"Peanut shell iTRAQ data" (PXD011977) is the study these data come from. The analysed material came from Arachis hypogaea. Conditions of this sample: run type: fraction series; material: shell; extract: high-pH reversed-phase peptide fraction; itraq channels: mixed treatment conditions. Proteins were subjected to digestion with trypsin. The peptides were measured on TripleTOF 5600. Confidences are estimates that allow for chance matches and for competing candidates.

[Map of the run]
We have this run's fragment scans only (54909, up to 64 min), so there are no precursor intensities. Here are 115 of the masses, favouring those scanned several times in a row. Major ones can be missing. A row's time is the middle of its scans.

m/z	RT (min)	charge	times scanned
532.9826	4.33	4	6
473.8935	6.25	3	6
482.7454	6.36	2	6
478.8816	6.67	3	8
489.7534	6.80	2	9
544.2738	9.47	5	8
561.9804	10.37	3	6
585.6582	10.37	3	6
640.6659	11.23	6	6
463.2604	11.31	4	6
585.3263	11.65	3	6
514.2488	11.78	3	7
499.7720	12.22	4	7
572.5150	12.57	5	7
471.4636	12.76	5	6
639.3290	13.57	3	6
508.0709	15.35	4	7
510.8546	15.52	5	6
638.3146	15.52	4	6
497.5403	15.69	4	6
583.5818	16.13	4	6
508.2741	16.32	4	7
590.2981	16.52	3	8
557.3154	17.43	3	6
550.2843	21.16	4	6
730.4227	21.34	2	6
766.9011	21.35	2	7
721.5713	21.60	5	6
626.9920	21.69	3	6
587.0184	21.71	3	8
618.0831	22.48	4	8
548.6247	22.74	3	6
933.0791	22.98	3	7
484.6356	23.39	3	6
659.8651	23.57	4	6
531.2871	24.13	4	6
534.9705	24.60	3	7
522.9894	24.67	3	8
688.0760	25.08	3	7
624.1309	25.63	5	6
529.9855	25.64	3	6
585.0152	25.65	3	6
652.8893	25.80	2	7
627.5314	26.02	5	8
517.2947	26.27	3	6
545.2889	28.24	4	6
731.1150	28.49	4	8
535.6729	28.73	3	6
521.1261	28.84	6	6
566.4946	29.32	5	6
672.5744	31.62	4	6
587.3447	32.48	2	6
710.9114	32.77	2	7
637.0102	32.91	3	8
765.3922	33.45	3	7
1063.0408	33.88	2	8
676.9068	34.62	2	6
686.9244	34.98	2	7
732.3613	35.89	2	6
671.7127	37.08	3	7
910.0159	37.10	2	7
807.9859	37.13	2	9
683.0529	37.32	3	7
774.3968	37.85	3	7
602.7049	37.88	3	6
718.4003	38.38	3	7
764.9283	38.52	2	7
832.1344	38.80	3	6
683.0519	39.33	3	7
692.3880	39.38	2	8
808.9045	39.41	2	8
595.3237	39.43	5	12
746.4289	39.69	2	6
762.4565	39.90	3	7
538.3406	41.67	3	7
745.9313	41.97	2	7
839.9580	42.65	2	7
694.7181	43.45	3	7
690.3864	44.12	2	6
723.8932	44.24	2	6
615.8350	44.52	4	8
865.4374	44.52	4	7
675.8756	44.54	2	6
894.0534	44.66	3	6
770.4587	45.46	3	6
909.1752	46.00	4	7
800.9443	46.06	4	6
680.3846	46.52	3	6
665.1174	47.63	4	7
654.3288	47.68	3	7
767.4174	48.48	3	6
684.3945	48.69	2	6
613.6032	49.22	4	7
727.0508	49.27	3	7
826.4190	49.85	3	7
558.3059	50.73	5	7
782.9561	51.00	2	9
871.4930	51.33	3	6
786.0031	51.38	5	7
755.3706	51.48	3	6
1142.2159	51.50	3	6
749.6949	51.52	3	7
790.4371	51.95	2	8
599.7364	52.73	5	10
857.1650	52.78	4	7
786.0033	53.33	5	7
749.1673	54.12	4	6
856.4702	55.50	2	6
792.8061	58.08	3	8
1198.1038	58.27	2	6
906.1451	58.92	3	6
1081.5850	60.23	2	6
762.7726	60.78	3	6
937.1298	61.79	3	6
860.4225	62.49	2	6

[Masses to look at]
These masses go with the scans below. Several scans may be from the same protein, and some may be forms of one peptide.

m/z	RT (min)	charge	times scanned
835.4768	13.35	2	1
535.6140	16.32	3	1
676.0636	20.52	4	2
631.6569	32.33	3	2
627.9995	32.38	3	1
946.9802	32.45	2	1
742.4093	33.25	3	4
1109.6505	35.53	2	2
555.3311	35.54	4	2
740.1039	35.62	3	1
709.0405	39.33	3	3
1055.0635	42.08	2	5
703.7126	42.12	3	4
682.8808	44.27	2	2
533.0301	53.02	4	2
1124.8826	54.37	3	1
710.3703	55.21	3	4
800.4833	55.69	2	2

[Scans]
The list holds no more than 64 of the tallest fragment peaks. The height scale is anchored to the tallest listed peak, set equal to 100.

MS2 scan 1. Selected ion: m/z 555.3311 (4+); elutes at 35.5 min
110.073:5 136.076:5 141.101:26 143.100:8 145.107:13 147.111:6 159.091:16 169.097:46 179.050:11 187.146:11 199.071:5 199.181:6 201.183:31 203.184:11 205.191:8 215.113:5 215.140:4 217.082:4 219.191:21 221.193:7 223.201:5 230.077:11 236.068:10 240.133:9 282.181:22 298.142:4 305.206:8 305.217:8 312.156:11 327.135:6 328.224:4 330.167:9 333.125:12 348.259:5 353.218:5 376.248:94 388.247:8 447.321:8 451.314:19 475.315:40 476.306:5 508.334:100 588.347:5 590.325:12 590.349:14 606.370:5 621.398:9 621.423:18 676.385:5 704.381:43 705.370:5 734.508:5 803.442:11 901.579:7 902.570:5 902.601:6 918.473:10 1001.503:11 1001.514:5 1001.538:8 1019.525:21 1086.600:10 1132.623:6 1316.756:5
Candidate: (+304.21)-AVN(+0.98)NVN(+0.98)TIIAPALIGK(+304.21)
Match probability: 85%
Alternative assignments: (+304.21)-AVNN(+0.98)VN(+0.98)TIIAPALIGK(+304.21) [10%]
Positional isomers that this scan does not fully resolve.
Source protein: phosphopyruvate hydratase (Ahy_B06g082926, A0A444YP26)
Assigned peaks (best match):
m/z 141.101: int. AP-CO
m/z 169.097: int. AP
m/z 199.071: int. N(+0.98)T-H2O
m/z 215.140: int. TI
m/z 217.082: int. N(+0.98)T
m/z 230.077: int. N(+0.98)N
m/z 240.133: int. APA
m/z 282.181: int. IAP
m/z 328.224: int. TII
m/z 348.259: a1
m/z 353.218: int. IAPA
m/z 376.248: b1
m/z 447.321: a2
m/z 451.314: y1
m/z 475.315: b2
m/z 508.334: y2
m/z 590.349: b3
m/z 621.423: y3
m/z 676.385: a4
m/z 704.381: b4
m/z 734.508: y4
m/z 803.442: b5
m/z 902.601: y6
m/z 918.473: b6
m/z 1001.514: b7-H2O
m/z 1019.525: b7
m/z 1132.623: b8
m/z 1316.756: b10

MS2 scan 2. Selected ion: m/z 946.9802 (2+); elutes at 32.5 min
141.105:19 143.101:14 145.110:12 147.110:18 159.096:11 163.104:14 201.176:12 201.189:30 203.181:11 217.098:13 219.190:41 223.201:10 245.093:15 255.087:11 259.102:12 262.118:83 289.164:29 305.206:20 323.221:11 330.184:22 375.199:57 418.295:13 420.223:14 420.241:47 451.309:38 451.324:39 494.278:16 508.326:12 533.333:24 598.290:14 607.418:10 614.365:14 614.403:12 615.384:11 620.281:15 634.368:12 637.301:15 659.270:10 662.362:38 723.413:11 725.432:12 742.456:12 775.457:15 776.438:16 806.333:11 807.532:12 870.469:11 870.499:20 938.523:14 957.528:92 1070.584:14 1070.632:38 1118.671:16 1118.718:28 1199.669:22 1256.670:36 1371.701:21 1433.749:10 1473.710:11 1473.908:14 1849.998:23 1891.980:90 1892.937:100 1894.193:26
Candidate: FNLFDGEISQQYK(+304.21)
Match probability: 99%
Source protein: Bet v I/Major latex protein domain-containing protein (Ahy_A08g040489, A0A445C009)
Assigned peaks:
m/z 245.093: b2-NH3
m/z 262.118: b2
m/z 375.199: b3
m/z 451.324: y1
m/z 620.281: b5-NH3
m/z 637.301: b5
m/z 806.333: b7-NH3
m/z 870.499: y4
m/z 957.528: y5
m/z 1070.632: y6
m/z 1199.669: y7
m/z 1256.670: y8
m/z 1371.701: y9

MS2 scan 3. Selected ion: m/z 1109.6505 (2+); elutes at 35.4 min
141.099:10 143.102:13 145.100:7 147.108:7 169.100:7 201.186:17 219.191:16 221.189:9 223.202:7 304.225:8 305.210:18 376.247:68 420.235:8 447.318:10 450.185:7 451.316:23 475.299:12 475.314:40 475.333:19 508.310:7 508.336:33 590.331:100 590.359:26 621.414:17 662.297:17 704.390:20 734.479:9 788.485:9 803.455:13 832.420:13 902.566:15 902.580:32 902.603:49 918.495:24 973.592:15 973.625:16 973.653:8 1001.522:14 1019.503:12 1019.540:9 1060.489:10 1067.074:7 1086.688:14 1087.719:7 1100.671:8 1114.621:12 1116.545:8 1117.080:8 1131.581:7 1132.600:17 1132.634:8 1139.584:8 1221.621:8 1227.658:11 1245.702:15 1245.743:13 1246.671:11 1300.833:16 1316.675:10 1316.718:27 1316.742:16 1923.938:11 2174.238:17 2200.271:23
Same neutral mass as scan 1, at another charge and at about the same time. Shared peaks include scan 1's b5, b7, b8, b10, y1, y2, y3 and y6.
Candidate: (+304.21)-AVN(+0.98)NVN(+0.98)TIIAPALIGK(+304.21)
Match probability: 95%
Source protein: phosphopyruvate hydratase (Ahy_B06g082926, A0A444YP26)
Assigned peaks:
m/z 305.210: intact tag
m/z 376.247: b1
m/z 447.318: a2
m/z 451.316: y1
m/z 475.314: b2
m/z 508.336: y2
m/z 590.331: b3
m/z 621.414: y3
m/z 704.390: b4
m/z 803.455: b5
m/z 902.603: y6
m/z 918.495: b6
m/z 973.625: y7
m/z 1001.522: b7-H2O
m/z 1019.540: b7
m/z 1100.671: precursor-H2O(2+)
m/z 1114.621: b8-H2O
m/z 1132.600: b8
m/z 1227.658: b9-H2O
m/z 1245.702: b9
m/z 1300.833: y10
m/z 1316.742: b10

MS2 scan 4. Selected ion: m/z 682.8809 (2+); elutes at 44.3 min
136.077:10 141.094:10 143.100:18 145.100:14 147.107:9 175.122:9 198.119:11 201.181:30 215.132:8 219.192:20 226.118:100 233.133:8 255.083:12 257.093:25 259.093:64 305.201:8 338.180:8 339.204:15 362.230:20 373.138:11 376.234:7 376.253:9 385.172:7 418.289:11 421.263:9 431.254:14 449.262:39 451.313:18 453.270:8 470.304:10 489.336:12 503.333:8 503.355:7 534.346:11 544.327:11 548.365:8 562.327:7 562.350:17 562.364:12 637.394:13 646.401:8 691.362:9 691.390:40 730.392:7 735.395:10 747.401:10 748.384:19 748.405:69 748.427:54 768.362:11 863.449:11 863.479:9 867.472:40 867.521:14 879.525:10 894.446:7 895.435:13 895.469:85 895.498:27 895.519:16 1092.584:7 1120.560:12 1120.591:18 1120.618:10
Candidate: (+304.21)-GSIEGFPQIL
Match probability: 99%
Source protein: Clp R domain-containing protein (Ahy_B10g105633, A0A444X8J1)
Assigned peaks:
m/z 362.230: b1
m/z 421.263: a2
m/z 431.254: b2-H2O
m/z 449.262: b2
m/z 453.270: y4-NH3
m/z 470.304: y4
m/z 534.346: a3
m/z 544.327: b3-H2O
m/z 562.350: b3
m/z 691.390: b4
m/z 730.392: b5-H2O
m/z 748.405: b5
m/z 895.469: b6
m/z 1120.591: b8

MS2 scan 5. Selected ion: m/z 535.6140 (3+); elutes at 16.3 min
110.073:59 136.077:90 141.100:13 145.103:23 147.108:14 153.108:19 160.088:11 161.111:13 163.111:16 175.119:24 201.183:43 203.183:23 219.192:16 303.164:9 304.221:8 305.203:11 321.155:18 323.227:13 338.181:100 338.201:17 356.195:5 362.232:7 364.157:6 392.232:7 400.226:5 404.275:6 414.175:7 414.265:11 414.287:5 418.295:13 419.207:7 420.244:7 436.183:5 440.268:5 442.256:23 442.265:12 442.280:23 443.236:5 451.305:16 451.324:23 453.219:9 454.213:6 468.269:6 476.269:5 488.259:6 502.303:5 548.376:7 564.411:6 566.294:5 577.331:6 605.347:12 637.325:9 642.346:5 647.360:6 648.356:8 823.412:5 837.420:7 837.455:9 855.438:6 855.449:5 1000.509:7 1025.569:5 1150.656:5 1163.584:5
Candidate: (+304.21)-HYYSIAIN(+0.98)YR
Match probability: 99%
Source protein: MPN domain-containing protein (Ahy_A10g051264, A0A445BC64)
Assigned peaks:
m/z 110.073: imm(H)
m/z 136.077: imm(Y)
m/z 175.119: y1
m/z 321.155: y2-NH3
m/z 338.181: y2
m/z 419.207: b4-H2O(2+)
m/z 436.183: y3-NH3
m/z 442.265: b1
m/z 566.294: y4
m/z 577.331: a2
m/z 637.325: y5
m/z 837.420: b4-H2O
m/z 837.455: y7
m/z 855.438: b4
m/z 1000.509: y8
m/z 1163.584: y9

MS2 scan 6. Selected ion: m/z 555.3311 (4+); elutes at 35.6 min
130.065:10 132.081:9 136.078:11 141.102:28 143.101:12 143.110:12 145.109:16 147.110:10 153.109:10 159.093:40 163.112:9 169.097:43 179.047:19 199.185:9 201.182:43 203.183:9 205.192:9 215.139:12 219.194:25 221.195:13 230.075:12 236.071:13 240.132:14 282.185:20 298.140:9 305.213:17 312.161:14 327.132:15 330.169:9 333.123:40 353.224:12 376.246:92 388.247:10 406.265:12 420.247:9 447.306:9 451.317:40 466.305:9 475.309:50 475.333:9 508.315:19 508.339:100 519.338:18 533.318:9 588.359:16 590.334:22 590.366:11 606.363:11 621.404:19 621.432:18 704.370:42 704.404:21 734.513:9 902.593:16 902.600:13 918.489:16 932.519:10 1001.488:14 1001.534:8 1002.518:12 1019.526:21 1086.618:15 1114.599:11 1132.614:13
Same precursor as scan 1 and at about the same time. The peaks in common include scan 1's b6, b7, b8, y1, y2, y3, y4 and y6.
Candidate: (+304.21)-AVN(+0.98)NVN(+0.98)TIIAPALIGK(+304.21)
Match probability: 60%
Alternative assignments: (+304.21)-AVN(+0.98)N(+0.98)VNTIIAPALIGK(+304.21) [25%]; (+304.21)-AVNN(+0.98)VN(+0.98)TIIAPALIGK(+304.21) [10%]
Positional isomers that this scan does not fully resolve.
Source protein: phosphopyruvate hydratase (Ahy_B06g082926, A0A444YP26)
Assigned peaks (best match):
m/z 240.132: int. APA
m/z 305.213: intact tag
m/z 376.246: b1
m/z 451.317: y1
m/z 475.309: b2
m/z 508.339: y2
m/z 590.334: b3
m/z 621.432: y3
m/z 734.513: y4
m/z 902.600: y6
m/z 918.489: b6
m/z 1001.534: b7-H2O
m/z 1002.518: b7-NH3
m/z 1019.526: b7
m/z 1114.599: b8-H2O
m/z 1132.614: b8

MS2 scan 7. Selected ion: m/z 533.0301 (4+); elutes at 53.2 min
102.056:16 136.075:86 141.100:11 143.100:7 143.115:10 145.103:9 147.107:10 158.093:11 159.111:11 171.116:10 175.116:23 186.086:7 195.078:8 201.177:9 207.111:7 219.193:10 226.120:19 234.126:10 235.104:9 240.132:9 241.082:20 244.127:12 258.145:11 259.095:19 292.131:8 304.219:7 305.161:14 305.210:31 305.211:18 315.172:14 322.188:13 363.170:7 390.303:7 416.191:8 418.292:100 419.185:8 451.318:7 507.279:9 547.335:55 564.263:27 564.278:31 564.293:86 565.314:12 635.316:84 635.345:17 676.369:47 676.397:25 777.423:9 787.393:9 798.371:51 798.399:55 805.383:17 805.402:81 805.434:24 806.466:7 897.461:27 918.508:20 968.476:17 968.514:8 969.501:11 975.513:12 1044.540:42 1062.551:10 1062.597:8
Candidate: (+304.21)-IEEELGSVAVYAGANFR
Match probability: 99%
Source protein: a variant or close relative of phosphopyruvate hydratase (Ahy_B06g082926, A0A444YP26)
Assigned peaks:
m/z 136.075: imm(Y)
m/z 158.093: y1-NH3
m/z 175.116: y1
m/z 186.086: int. AN
m/z 207.111: int. YA-CO
m/z 235.104: int. YA
m/z 244.127: int. GSV
m/z 305.161: y2-NH3
m/z 305.210: intact tag
m/z 322.188: y2
m/z 390.303: a1
m/z 418.292: b1
m/z 547.335: b2
m/z 564.293: y5
m/z 635.316: y6
m/z 676.369: b3
m/z 777.423: a4
m/z 787.393: b4-H2O
m/z 798.399: y7
m/z 805.434: b4
m/z 897.461: y8
m/z 918.508: b5
m/z 968.476: y9
m/z 975.513: b6
m/z 1044.540: b7-H2O
m/z 1062.551: b7

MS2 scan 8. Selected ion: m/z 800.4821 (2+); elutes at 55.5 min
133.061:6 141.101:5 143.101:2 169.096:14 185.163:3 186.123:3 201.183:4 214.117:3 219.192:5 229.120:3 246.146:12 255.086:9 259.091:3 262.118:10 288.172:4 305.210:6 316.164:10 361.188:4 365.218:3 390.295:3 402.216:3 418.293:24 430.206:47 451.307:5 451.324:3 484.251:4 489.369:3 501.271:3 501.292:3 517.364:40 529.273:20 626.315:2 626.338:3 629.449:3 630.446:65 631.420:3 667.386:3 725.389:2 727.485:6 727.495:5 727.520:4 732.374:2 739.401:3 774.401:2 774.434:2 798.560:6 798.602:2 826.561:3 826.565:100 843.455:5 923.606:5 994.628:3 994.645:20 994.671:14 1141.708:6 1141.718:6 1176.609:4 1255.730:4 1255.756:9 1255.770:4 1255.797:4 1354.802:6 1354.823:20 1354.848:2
Candidate: (+304.21)-LVLPVPAFNVIN
Match probability: 99%
Source protein: phosphopyruvate hydratase (Ahy_B06g082926, A0A444YP26)
Assigned peaks:
m/z 133.061: y1
m/z 141.101: int. PA-CO
m/z 169.096: int. PA
m/z 186.123: int. NV-CO
m/z 214.117: int. NV
m/z 229.120: y2-NH3
m/z 246.146: y2
m/z 262.118: int. FN
m/z 305.210: intact tag
m/z 316.164: int. PAF
m/z 361.188: int. FNV
m/z 365.218: int. PVPA
m/z 390.295: a1
m/z 418.293: b1
m/z 430.206: int. PAFN
m/z 489.369: a2
m/z 517.364: b2
m/z 529.273: int. PAFNV
m/z 630.446: b3
m/z 727.495: b4
m/z 774.401: y7
m/z 826.565: b5
m/z 923.606: b6
m/z 994.671: b7
m/z 1141.718: b8
m/z 1255.770: b9
m/z 1354.848: b10

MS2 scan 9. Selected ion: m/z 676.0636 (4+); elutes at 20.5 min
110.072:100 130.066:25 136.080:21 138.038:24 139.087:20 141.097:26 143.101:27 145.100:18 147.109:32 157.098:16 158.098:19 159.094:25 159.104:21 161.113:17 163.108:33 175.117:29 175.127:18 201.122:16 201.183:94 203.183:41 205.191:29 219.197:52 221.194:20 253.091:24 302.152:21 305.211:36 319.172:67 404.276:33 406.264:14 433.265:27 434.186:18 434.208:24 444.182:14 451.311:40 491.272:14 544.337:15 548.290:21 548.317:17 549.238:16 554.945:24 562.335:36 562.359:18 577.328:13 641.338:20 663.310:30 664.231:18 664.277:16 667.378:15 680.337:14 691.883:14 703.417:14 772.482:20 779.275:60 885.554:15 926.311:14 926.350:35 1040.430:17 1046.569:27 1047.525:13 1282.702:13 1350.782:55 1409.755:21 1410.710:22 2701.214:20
Candidate: (+304.21)-QDDK(+304.21)WEHDLFDDDDGSR
Match probability: 99%
Source protein: SAM domain-containing protein (Ahy_B09g095700, A0A444XFT1)
Assigned peaks:
m/z 110.072: imm(H)
m/z 159.094: imm(W)
m/z 175.117: y1
m/z 305.211: intact tag
m/z 319.172: y3
m/z 433.265: b1
m/z 434.208: y4
m/z 548.290: b2
m/z 548.317: b4(2+)
m/z 554.945: b8(3+)
m/z 663.310: b3
m/z 779.275: y7
m/z 926.350: y8
m/z 1410.710: b6

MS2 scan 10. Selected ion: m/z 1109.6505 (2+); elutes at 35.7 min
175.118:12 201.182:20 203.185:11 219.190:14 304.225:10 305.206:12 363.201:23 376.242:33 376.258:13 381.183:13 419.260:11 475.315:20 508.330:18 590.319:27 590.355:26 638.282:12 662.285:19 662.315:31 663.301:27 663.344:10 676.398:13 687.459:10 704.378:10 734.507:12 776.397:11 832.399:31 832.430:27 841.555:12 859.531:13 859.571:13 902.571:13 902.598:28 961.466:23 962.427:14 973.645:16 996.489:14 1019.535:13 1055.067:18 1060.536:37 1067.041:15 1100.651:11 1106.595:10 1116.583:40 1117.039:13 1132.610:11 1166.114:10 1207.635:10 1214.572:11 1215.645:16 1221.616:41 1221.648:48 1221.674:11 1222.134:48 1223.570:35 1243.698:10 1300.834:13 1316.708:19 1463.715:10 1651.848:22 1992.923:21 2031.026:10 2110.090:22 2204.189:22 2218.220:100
Candidate: (+304.21)-AVNN(+0.98)VN(+0.98)TIIAPALIGK(+304.21)
Match probability: 45%
Alternative assignments: (+304.21)-AVN(+0.98)NVN(+0.98)TIIAPALIGK(+304.21) [35%]
Positional isomers that this scan does not fully resolve.
Source protein: phosphopyruvate hydratase (Ahy_B06g082926, A0A444YP26), if the peptide is right
Assigned peaks (best match):
m/z 475.315: b2
m/z 508.330: y2
m/z 704.378: b4
m/z 734.507: y4
m/z 902.598: y6
m/z 973.645: y7
m/z 1019.535: b7
m/z 1100.651: precursor-H2O(2+)
m/z 1132.610: b8
m/z 1300.834: y10

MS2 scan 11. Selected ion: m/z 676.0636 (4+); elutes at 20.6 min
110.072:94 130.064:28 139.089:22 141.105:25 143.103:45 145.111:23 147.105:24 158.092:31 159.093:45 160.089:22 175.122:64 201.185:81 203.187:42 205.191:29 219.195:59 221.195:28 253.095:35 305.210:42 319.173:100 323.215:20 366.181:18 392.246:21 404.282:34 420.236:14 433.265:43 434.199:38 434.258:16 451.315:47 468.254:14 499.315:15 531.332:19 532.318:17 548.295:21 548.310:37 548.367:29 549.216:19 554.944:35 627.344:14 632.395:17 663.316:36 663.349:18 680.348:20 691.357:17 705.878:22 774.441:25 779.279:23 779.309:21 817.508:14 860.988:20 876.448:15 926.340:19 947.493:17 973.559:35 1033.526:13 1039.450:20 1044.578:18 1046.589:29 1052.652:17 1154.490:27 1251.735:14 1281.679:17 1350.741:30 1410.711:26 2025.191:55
Same precursor as scan 9 and at about the same time. Recurring here: scan 9's b4(2+), b6, b8(3+), y1, y3, y4, y7 and y8.
Candidate: (+304.21)-QDDK(+304.21)WEHDLFDDDDGSR
Match probability: 99%
Source protein: SAM domain-containing protein (Ahy_B09g095700, A0A444XFT1)
Assigned peaks:
m/z 110.072: imm(H)
m/z 158.092: y1-NH3
m/z 159.093: imm(W)
m/z 160.089: y3(2+)
m/z 175.122: y1
m/z 305.210: intact tag
m/z 319.173: y3
m/z 433.265: b1
m/z 434.199: y4
m/z 548.295: b2
m/z 548.310: b4(2+)
m/z 549.216: y5
m/z 554.944: b8(3+)
m/z 663.316: b3
m/z 705.878: b6(2+)
m/z 779.279: y7
m/z 926.340: y8
m/z 1039.450: y9
m/z 1281.679: b5
m/z 1410.711: b6

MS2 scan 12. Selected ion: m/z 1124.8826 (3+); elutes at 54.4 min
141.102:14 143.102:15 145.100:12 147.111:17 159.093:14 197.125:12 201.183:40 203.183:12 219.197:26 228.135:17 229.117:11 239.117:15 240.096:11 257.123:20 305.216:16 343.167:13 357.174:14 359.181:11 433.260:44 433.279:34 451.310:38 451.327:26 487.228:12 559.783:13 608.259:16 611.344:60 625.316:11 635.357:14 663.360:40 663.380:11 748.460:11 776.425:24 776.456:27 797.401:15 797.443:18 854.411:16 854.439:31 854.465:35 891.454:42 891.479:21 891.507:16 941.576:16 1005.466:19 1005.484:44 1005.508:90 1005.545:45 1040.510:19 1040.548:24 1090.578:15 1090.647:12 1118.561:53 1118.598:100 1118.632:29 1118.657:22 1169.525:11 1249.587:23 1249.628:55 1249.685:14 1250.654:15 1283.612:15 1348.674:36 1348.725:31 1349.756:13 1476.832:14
Candidate: (+304.21)-QTEIDNLMVQQLDGTVNEWGWC(+57.02)K(+304.21)
Match probability: 99%
Source protein: phosphopyruvate hydratase (Ahy_B06g082926, A0A444YP26)
Assigned peaks:
m/z 159.093: imm(W)
m/z 357.174: int. QLD
m/z 433.279: b1
m/z 451.310: y1
m/z 611.344: y2
m/z 635.357: a3
m/z 663.360: b3
m/z 776.456: b4
m/z 797.443: y3
m/z 854.439: y4
m/z 891.479: b5
m/z 1005.508: b6
m/z 1040.548: y5
m/z 1118.598: b7
m/z 1249.628: b8
m/z 1283.612: y7
m/z 1348.725: b9

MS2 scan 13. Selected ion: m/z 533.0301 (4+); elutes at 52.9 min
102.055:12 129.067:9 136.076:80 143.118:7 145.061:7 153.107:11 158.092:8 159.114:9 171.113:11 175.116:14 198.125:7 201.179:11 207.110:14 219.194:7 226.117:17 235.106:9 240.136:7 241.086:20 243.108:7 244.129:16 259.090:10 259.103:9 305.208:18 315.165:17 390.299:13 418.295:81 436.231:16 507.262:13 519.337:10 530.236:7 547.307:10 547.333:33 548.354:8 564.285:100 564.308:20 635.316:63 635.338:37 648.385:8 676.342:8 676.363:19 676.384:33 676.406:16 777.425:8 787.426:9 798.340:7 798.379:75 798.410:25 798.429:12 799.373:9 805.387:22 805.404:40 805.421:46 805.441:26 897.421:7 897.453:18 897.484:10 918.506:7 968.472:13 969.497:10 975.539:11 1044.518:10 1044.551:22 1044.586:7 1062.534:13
Same precursor as scan 7 and at about the same time. The peaks in common include that scan's b2, b3, b4, b5, y1, y5, y6 and y8.
Candidate: (+304.21)-IEEELGSVAVYAGANFR
Match probability: 99%
Source protein: a variant or close relative of phosphopyruvate hydratase (Ahy_B06g082926, A0A444YP26)
Assigned peaks:
m/z 102.055: imm(E)
m/z 136.076: imm(Y)
m/z 143.118: int. LG-CO
m/z 145.061: int. GS
m/z 158.092: y1-NH3
m/z 171.113: int. LG
m/z 175.116: y1
m/z 207.110: int. YA-CO
m/z 226.117: int. GSV-H2O
m/z 235.106: int. YA
m/z 243.108: int. GAN
m/z 244.129: int. GSV
m/z 259.090: int. EE
m/z 315.165: int. GSVA
m/z 390.299: a1
m/z 418.295: b1
m/z 436.231: y3
m/z 507.262: y4
m/z 519.337: a2
m/z 547.333: b2
m/z 564.285: y5
m/z 635.316: y6
m/z 648.385: a3
m/z 676.384: b3
m/z 777.425: a4
m/z 787.426: b4-H2O
m/z 798.379: y7
m/z 805.421: b4
m/z 897.453: y8
m/z 918.506: b5
m/z 975.539: b6
m/z 1044.551: b7-H2O

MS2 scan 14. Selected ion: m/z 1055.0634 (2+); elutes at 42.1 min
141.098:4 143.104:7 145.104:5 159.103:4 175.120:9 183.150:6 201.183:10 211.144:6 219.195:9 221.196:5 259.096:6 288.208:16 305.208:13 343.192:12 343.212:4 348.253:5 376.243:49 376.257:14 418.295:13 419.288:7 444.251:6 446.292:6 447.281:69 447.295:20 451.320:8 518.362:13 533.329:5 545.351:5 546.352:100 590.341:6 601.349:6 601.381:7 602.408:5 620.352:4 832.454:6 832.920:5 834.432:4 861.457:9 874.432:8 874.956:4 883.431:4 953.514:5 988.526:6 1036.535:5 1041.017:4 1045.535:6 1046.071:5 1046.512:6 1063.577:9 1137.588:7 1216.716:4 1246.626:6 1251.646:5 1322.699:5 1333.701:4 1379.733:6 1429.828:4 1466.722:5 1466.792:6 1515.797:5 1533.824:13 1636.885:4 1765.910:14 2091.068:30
Candidate: (+304.21)-AAVPSGASTGIYEALELR
Match probability: 99%
Source protein: phosphopyruvate hydratase (Ahy_B06g082926, A0A444YP26)
Assigned peaks:
m/z 175.120: y1
m/z 288.208: y2
m/z 305.208: intact tag
m/z 348.253: a1
m/z 376.243: b1
m/z 419.288: a2
m/z 447.281: b2
m/z 518.362: a3
m/z 546.352: b3
m/z 988.526: y8-H2O
m/z 1046.071: precursor-H2O(2+)
m/z 1063.577: y9
m/z 1251.646: y11
m/z 1322.699: y12
m/z 1379.733: b12
m/z 1466.722: y14

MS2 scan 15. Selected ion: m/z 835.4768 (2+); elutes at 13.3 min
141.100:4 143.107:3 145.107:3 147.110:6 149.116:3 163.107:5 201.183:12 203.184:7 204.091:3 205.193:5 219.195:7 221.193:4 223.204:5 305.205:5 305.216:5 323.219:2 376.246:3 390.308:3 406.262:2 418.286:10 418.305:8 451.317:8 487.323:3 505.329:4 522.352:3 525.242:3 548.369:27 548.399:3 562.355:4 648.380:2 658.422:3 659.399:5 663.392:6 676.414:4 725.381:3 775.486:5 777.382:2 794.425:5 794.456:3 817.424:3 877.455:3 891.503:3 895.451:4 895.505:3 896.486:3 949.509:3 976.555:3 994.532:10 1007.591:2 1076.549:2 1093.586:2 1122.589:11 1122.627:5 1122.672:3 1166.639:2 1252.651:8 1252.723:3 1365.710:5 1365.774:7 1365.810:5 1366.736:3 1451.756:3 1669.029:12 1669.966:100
Candidate: (+304.21)-LSGTMTVQPK(+304.21)
Match probability: 85%
Source protein: SAM domain-containing protein (Ahy_B09g095700, A0A444XFT1)
Assigned peaks:
m/z 390.308: a1
m/z 451.317: y1
m/z 487.323: b2-H2O
m/z 505.329: b2
m/z 548.369: y2
m/z 562.355: b3
m/z 658.422: y3-H2O
m/z 659.399: y3-NH3
m/z 663.392: b4
m/z 775.486: y4
m/z 794.425: b5
m/z 976.555: b7-H2O
m/z 1007.591: y6
m/z 1122.627: b8
m/z 1669.966: precursor

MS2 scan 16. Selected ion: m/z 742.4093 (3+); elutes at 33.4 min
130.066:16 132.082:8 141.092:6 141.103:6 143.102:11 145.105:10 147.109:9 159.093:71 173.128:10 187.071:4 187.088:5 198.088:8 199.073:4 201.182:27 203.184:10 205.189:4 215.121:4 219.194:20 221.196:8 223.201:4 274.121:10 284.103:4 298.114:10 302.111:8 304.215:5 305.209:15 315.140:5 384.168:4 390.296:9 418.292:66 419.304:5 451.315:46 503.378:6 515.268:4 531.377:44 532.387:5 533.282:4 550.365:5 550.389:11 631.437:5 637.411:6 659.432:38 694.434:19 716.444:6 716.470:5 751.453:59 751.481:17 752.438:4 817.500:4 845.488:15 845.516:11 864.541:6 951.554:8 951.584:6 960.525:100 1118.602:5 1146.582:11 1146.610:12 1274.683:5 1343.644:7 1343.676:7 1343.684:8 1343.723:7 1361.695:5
Candidate: (+304.21)-LLQGEDWQSIGGSVK(+304.21)
Match probability: 99%
Source protein: Bet v I/Major latex protein domain-containing protein (Ahy_A08g040489, A0A445C009)
Assigned peaks:
m/z 159.093: imm(W)
m/z 187.071: int. GE
m/z 302.111: int. DW
m/z 305.209: intact tag
m/z 390.296: a1
m/z 418.292: b1
m/z 451.315: y1
m/z 503.378: a2
m/z 531.377: b2
m/z 550.389: y2
m/z 631.437: a3
m/z 637.411: y3
m/z 659.432: b3
m/z 694.434: y4
m/z 716.470: b4
m/z 751.453: y5
m/z 817.500: a5
m/z 845.516: b5
m/z 864.541: y6
m/z 951.584: y7
m/z 960.525: b6
m/z 1118.602: a7
m/z 1146.610: b7
m/z 1274.683: b8
m/z 1343.684: b9-H2O
m/z 1361.695: b9

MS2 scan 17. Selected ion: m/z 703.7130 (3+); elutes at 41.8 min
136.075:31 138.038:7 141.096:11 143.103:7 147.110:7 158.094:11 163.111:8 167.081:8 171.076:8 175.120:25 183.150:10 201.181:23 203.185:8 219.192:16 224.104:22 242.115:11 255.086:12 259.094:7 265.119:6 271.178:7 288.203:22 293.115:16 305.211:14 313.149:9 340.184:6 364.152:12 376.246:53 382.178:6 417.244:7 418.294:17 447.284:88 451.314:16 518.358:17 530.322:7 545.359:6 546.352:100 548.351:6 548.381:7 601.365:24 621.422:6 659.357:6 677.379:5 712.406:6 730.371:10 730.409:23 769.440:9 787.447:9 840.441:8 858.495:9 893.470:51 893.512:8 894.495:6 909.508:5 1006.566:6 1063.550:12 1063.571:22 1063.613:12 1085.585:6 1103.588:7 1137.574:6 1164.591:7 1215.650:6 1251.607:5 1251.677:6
The same neutral mass as scan 14, at another charge and at about the same time. Shared peaks include scan 14's b1, b2, b3, y1, y2 and y9.
Candidate: (+304.21)-AAVPSGASTGIYEALELR
Match probability: 99%
Source protein: phosphopyruvate hydratase (Ahy_B06g082926, A0A444YP26)
Assigned peaks:
m/z 136.075: imm(Y)
m/z 158.094: y1-NH3
m/z 175.120: y1
m/z 224.104: int. PSG-H2O
m/z 242.115: int. PSG
m/z 265.119: int. YE-CO
m/z 271.178: y2-NH3
m/z 288.203: y2
m/z 293.115: int. YE
m/z 305.211: intact tag
m/z 313.149: int. PSGA
m/z 376.246: b1
m/z 417.244: y3
m/z 447.284: b2
m/z 518.358: a3
m/z 530.322: y4
m/z 546.352: b3
m/z 601.365: y5
m/z 712.406: y6-H2O
m/z 730.409: y6
m/z 769.440: b6-H2O
m/z 787.447: b6
m/z 858.495: b7
m/z 893.470: y7
m/z 1006.566: y8
m/z 1063.571: y9
m/z 1085.585: b10-H2O
m/z 1103.588: b10
m/z 1251.677: y11

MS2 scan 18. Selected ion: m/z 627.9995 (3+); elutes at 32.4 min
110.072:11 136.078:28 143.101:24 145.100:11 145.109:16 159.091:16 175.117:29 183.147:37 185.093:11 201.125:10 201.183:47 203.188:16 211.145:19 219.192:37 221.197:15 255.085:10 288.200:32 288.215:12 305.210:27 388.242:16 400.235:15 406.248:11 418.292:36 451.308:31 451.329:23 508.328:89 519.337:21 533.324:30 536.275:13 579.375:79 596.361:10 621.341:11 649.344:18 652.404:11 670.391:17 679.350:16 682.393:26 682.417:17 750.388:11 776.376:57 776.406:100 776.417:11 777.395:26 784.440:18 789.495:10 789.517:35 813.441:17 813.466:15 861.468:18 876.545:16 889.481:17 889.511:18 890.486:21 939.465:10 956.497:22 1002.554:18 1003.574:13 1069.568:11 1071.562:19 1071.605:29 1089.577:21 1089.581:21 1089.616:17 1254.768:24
Candidate: (+304.21)-TLYMIGDNPAVDIR
Match probability: 90%
Source protein: Uncharacterized protein (Ahy_B08g094141, A0A444Y886)
Assigned peaks:
m/z 136.078: imm(Y)
m/z 175.117: y1
m/z 288.200: y2
m/z 519.337: b2
m/z 670.391: y6
m/z 682.417: b3
m/z 784.440: y7
m/z 813.441: b4
m/z 939.465: y9-NH3
m/z 956.497: y9
m/z 1069.568: y10
Probable second peptide in the scan: (+304.21)-LDQDILSPLAGK(+304.21) (3+, m/z 626.70): b2 533.324, y3 579.375, b4 776.417, y5 789.517, y6 876.545, b7 1089.616

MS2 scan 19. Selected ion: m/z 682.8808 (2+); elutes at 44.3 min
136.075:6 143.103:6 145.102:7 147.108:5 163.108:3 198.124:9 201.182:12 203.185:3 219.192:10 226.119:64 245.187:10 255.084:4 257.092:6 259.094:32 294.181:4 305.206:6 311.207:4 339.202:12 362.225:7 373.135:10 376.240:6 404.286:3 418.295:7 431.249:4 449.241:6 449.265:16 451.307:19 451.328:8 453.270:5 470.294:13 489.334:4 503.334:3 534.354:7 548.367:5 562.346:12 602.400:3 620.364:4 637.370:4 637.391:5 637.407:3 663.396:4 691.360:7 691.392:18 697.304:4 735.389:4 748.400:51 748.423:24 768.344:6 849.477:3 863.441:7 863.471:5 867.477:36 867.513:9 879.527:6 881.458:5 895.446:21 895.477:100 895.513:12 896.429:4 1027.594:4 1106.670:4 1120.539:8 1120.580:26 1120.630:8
The same precursor as scan 4 and at about the same time. The peaks in common include scan 4's b2, b3, b4, b6, b8 and y4.
Candidate: (+304.21)-GSIEGFPQIL
Match probability: 99%
Source protein: Clp R domain-containing protein (Ahy_B10g105633, A0A444X8J1)
Assigned peaks:
m/z 245.187: y2
m/z 339.202: int. PQI
m/z 431.249: b2-H2O
m/z 449.265: b2
m/z 453.270: y4-NH3
m/z 470.294: y4
m/z 534.354: a3
m/z 562.346: b3
m/z 663.396: a4
m/z 691.392: b4
m/z 748.423: b5
m/z 895.477: b6
m/z 1120.580: b8

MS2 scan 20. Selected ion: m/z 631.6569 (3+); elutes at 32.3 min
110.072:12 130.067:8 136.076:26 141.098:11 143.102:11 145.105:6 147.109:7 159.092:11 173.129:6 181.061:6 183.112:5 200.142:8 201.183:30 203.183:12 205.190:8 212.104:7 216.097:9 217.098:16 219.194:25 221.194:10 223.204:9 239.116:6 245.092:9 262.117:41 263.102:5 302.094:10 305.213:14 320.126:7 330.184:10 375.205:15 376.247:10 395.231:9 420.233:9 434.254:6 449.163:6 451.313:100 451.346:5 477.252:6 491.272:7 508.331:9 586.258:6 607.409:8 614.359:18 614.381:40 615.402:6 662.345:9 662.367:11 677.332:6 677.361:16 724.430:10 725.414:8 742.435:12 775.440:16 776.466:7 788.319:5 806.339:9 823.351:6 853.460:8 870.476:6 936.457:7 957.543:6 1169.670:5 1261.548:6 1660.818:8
Same neutral mass as scan 2, at another charge and at about the same time. Recurring here: that scan's b2, b3, y1 and y5.
Candidate: FNLFDGEISQQYK(+304.21)
Match probability: 99%
Source protein: Bet v I/Major latex protein domain-containing protein (Ahy_A08g040489, A0A445C009)
Assigned peaks:
m/z 136.076: imm(Y)
m/z 245.092: b2-NH3
m/z 262.117: b2
m/z 305.213: intact tag
m/z 375.205: b3
m/z 449.163: int. FDGE
m/z 451.313: y1
m/z 614.381: y2
m/z 677.361: y9-H2O(2+)
m/z 724.430: y3-H2O
m/z 725.414: y3-NH3
m/z 742.435: y3
m/z 806.339: b7-NH3
m/z 823.351: b7
m/z 853.460: y4-NH3
m/z 936.457: b8
m/z 957.543: y5

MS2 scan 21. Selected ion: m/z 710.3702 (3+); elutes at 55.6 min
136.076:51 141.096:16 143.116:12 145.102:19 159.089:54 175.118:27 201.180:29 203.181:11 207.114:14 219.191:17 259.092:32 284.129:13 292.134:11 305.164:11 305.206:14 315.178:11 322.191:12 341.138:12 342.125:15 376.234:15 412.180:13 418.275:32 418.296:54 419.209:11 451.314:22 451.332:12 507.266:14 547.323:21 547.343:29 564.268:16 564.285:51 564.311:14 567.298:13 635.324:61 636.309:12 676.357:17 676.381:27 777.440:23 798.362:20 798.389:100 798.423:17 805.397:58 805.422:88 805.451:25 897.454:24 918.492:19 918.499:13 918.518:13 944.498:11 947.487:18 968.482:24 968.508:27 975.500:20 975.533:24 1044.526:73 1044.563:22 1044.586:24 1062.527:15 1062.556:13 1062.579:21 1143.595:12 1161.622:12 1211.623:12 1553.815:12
Same neutral mass as scan 7, in a different charge state, but 2 min later. Recurring here: scan 7's b7, y1, y2, y5, y6, y7, y8 and y9.
Candidate: (+304.21)-IEEELGSVAVYAGANFR
Match probability: 99%
Source protein: a variant or close relative of phosphopyruvate hydratase (Ahy_B06g082926, A0A444YP26)
Assigned peaks:
m/z 136.076: imm(Y)
m/z 175.118: y1
m/z 259.092: int. EE
m/z 305.164: y2-NH3
m/z 322.191: y2
m/z 418.296: b1
m/z 419.209: y3-NH3
m/z 507.266: y4
m/z 547.343: b2
m/z 564.285: y5
m/z 635.324: y6
m/z 676.381: b3
m/z 798.389: y7
m/z 805.422: b4
m/z 897.454: y8
m/z 918.518: b5
m/z 968.482: y9
m/z 975.533: b6
m/z 1044.563: b7-H2O
m/z 1062.556: b7
m/z 1161.622: b8
m/z 1211.623: y12

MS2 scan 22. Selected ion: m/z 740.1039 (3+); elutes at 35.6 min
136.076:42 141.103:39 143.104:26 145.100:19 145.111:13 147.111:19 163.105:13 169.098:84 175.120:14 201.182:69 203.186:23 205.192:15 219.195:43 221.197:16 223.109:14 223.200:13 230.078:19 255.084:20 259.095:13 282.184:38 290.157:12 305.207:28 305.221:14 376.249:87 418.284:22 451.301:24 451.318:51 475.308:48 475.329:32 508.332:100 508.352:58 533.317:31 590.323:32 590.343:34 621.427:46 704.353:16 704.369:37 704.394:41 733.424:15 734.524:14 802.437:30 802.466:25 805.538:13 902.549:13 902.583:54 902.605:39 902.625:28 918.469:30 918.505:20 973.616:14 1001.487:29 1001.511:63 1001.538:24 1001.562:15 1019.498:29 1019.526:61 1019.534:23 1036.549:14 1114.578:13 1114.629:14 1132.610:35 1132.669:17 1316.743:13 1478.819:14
The same neutral mass as scan 3, at another charge and at about the same time. The peaks in common include scan 3's b7, b8, b10, y1, y2, y3, y6 and y7.
Candidate: (+304.21)-AVN(+0.98)NVN(+0.98)TIIAPALIGK(+304.21)
Match probability: 95%
Source protein: phosphopyruvate hydratase (Ahy_B06g082926, A0A444YP26)
Assigned peaks:
m/z 376.249: b1
m/z 451.318: y1
m/z 508.332: y2
m/z 590.343: b3
m/z 621.427: y3
m/z 704.394: b4
m/z 805.538: y5
m/z 902.605: y6
m/z 918.469: b6
m/z 973.616: y7
m/z 1001.511: b7-H2O
m/z 1019.534: b7
m/z 1132.610: b8
m/z 1316.743: b10

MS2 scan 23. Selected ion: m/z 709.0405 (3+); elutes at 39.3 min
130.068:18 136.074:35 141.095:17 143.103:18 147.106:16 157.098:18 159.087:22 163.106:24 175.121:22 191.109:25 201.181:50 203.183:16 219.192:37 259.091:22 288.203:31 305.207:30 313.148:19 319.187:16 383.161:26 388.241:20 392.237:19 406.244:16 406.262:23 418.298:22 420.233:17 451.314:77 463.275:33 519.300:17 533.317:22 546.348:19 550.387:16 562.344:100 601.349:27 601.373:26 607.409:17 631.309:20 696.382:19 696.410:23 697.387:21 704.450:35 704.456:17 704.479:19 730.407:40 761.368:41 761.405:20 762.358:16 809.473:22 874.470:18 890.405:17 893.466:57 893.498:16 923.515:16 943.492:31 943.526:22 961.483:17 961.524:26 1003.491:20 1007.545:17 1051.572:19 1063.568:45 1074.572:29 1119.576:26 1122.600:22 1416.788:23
Candidate: (+304.21)-SAVPSGASTGIYEALELR
Match probability: 90%
Source protein: phosphopyruvate hydratase (Ahy_B10g105156, A0A444X7E6)
Assigned peaks:
m/z 136.074: imm(Y)
m/z 175.121: y1
m/z 288.203: y2
m/z 313.148: int. PSGA
m/z 392.237: b1
m/z 463.275: b2
m/z 562.344: b3
m/z 601.373: y5
m/z 730.407: y6
m/z 893.466: y7
m/z 943.526: b8-H2O
m/z 961.524: b8
m/z 1063.568: y9
m/z 1119.576: b10

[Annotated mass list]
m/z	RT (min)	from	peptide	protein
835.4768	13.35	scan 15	(+304.21)-LSGTMTVQPK(+304.21)	SAM domain-containing protein (A0A444XFT1)
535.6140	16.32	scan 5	(+304.21)-HYYSIAIN(+0.98)YR	MPN domain-containing protein (A0A445BC64)
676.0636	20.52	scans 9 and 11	(+304.21)-QDDK(+304.21)WEHDLFDDDDGSR	SAM domain-containing protein (A0A444XFT1)
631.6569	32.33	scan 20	FNLFDGEISQQYK(+304.21)	Bet v I/Major latex protein domain-containing protein (A0A445C009)
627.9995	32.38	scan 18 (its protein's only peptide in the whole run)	(+304.21)-TLYMIGDNPAVDIR	Uncharacterized protein (A0A444Y886) (rests on one peptide)
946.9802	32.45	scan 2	FNLFDGEISQQYK(+304.21)	Bet v I/Major latex protein domain-containing protein (A0A445C009)
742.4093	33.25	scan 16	(+304.21)-LLQGEDWQSIGGSVK(+304.21)	Bet v I/Major latex protein domain-containing protein (A0A445C009)
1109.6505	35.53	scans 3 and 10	(+304.21)-AVN(+0.98)NVN(+0.98)TIIAPALIGK(+304.21)	phosphopyruvate hydratase (A0A444YP26)
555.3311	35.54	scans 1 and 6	(+304.21)-AVN(+0.98)NVN(+0.98)TIIAPALIGK(+304.21) (site uncertain)	phosphopyruvate hydratase (A0A444YP26)
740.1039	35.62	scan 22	(+304.21)-AVN(+0.98)NVN(+0.98)TIIAPALIGK(+304.21)	phosphopyruvate hydratase (A0A444YP26)
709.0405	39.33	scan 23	(+304.21)-SAVPSGASTGIYEALELR	phosphopyruvate hydratase (A0A444X7E6)
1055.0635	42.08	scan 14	(+304.21)-AAVPSGASTGIYEALELR	phosphopyruvate hydratase (A0A444YP26)
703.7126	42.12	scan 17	(+304.21)-AAVPSGASTGIYEALELR	phosphopyruvate hydratase (A0A444YP26)
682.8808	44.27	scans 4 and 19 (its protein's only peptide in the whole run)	(+304.21)-GSIEGFPQIL	Clp R domain-containing protein (A0A444X8J1) (rests on one peptide)
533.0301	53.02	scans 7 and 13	(+304.21)-IEEELGSVAVYAGANFR	a variant or close relative of phosphopyruvate hydratase (A0A444YP26)
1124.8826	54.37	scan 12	(+304.21)-QTEIDNLMVQQLDGTVNEWGWC(+57.02)K(+304.21)	phosphopyruvate hydratase (A0A444YP26)
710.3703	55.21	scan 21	(+304.21)-IEEELGSVAVYAGANFR	a variant or close relative of phosphopyruvate hydratase (A0A444YP26)
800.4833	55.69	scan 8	(+304.21)-LVLPVPAFNVIN	phosphopyruvate hydratase (A0A444YP26)

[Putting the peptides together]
- Scans 1, 3, 6, 7, 8, 12, 13, 14, 17, 21 and 22: 5 peptides of phosphopyruvate hydratase (Ahy_B06g082926, A0A444YP26) or of its close relatives. Scan 10 may belong here too.
- Scans 2, 16 and 20: 2 peptides of Bet v I/Major latex protein domain-containing protein (Ahy_A08g040489, A0A445C009). These scans cover residues 43-57 and 86-98 of its 153 residues.
- Scans 9, 11 and 15: 2 peptides of SAM domain-containing protein (Ahy_B09g095700, A0A444XFT1). These scans cover residues 40-56 and 97-106 of its 210 residues.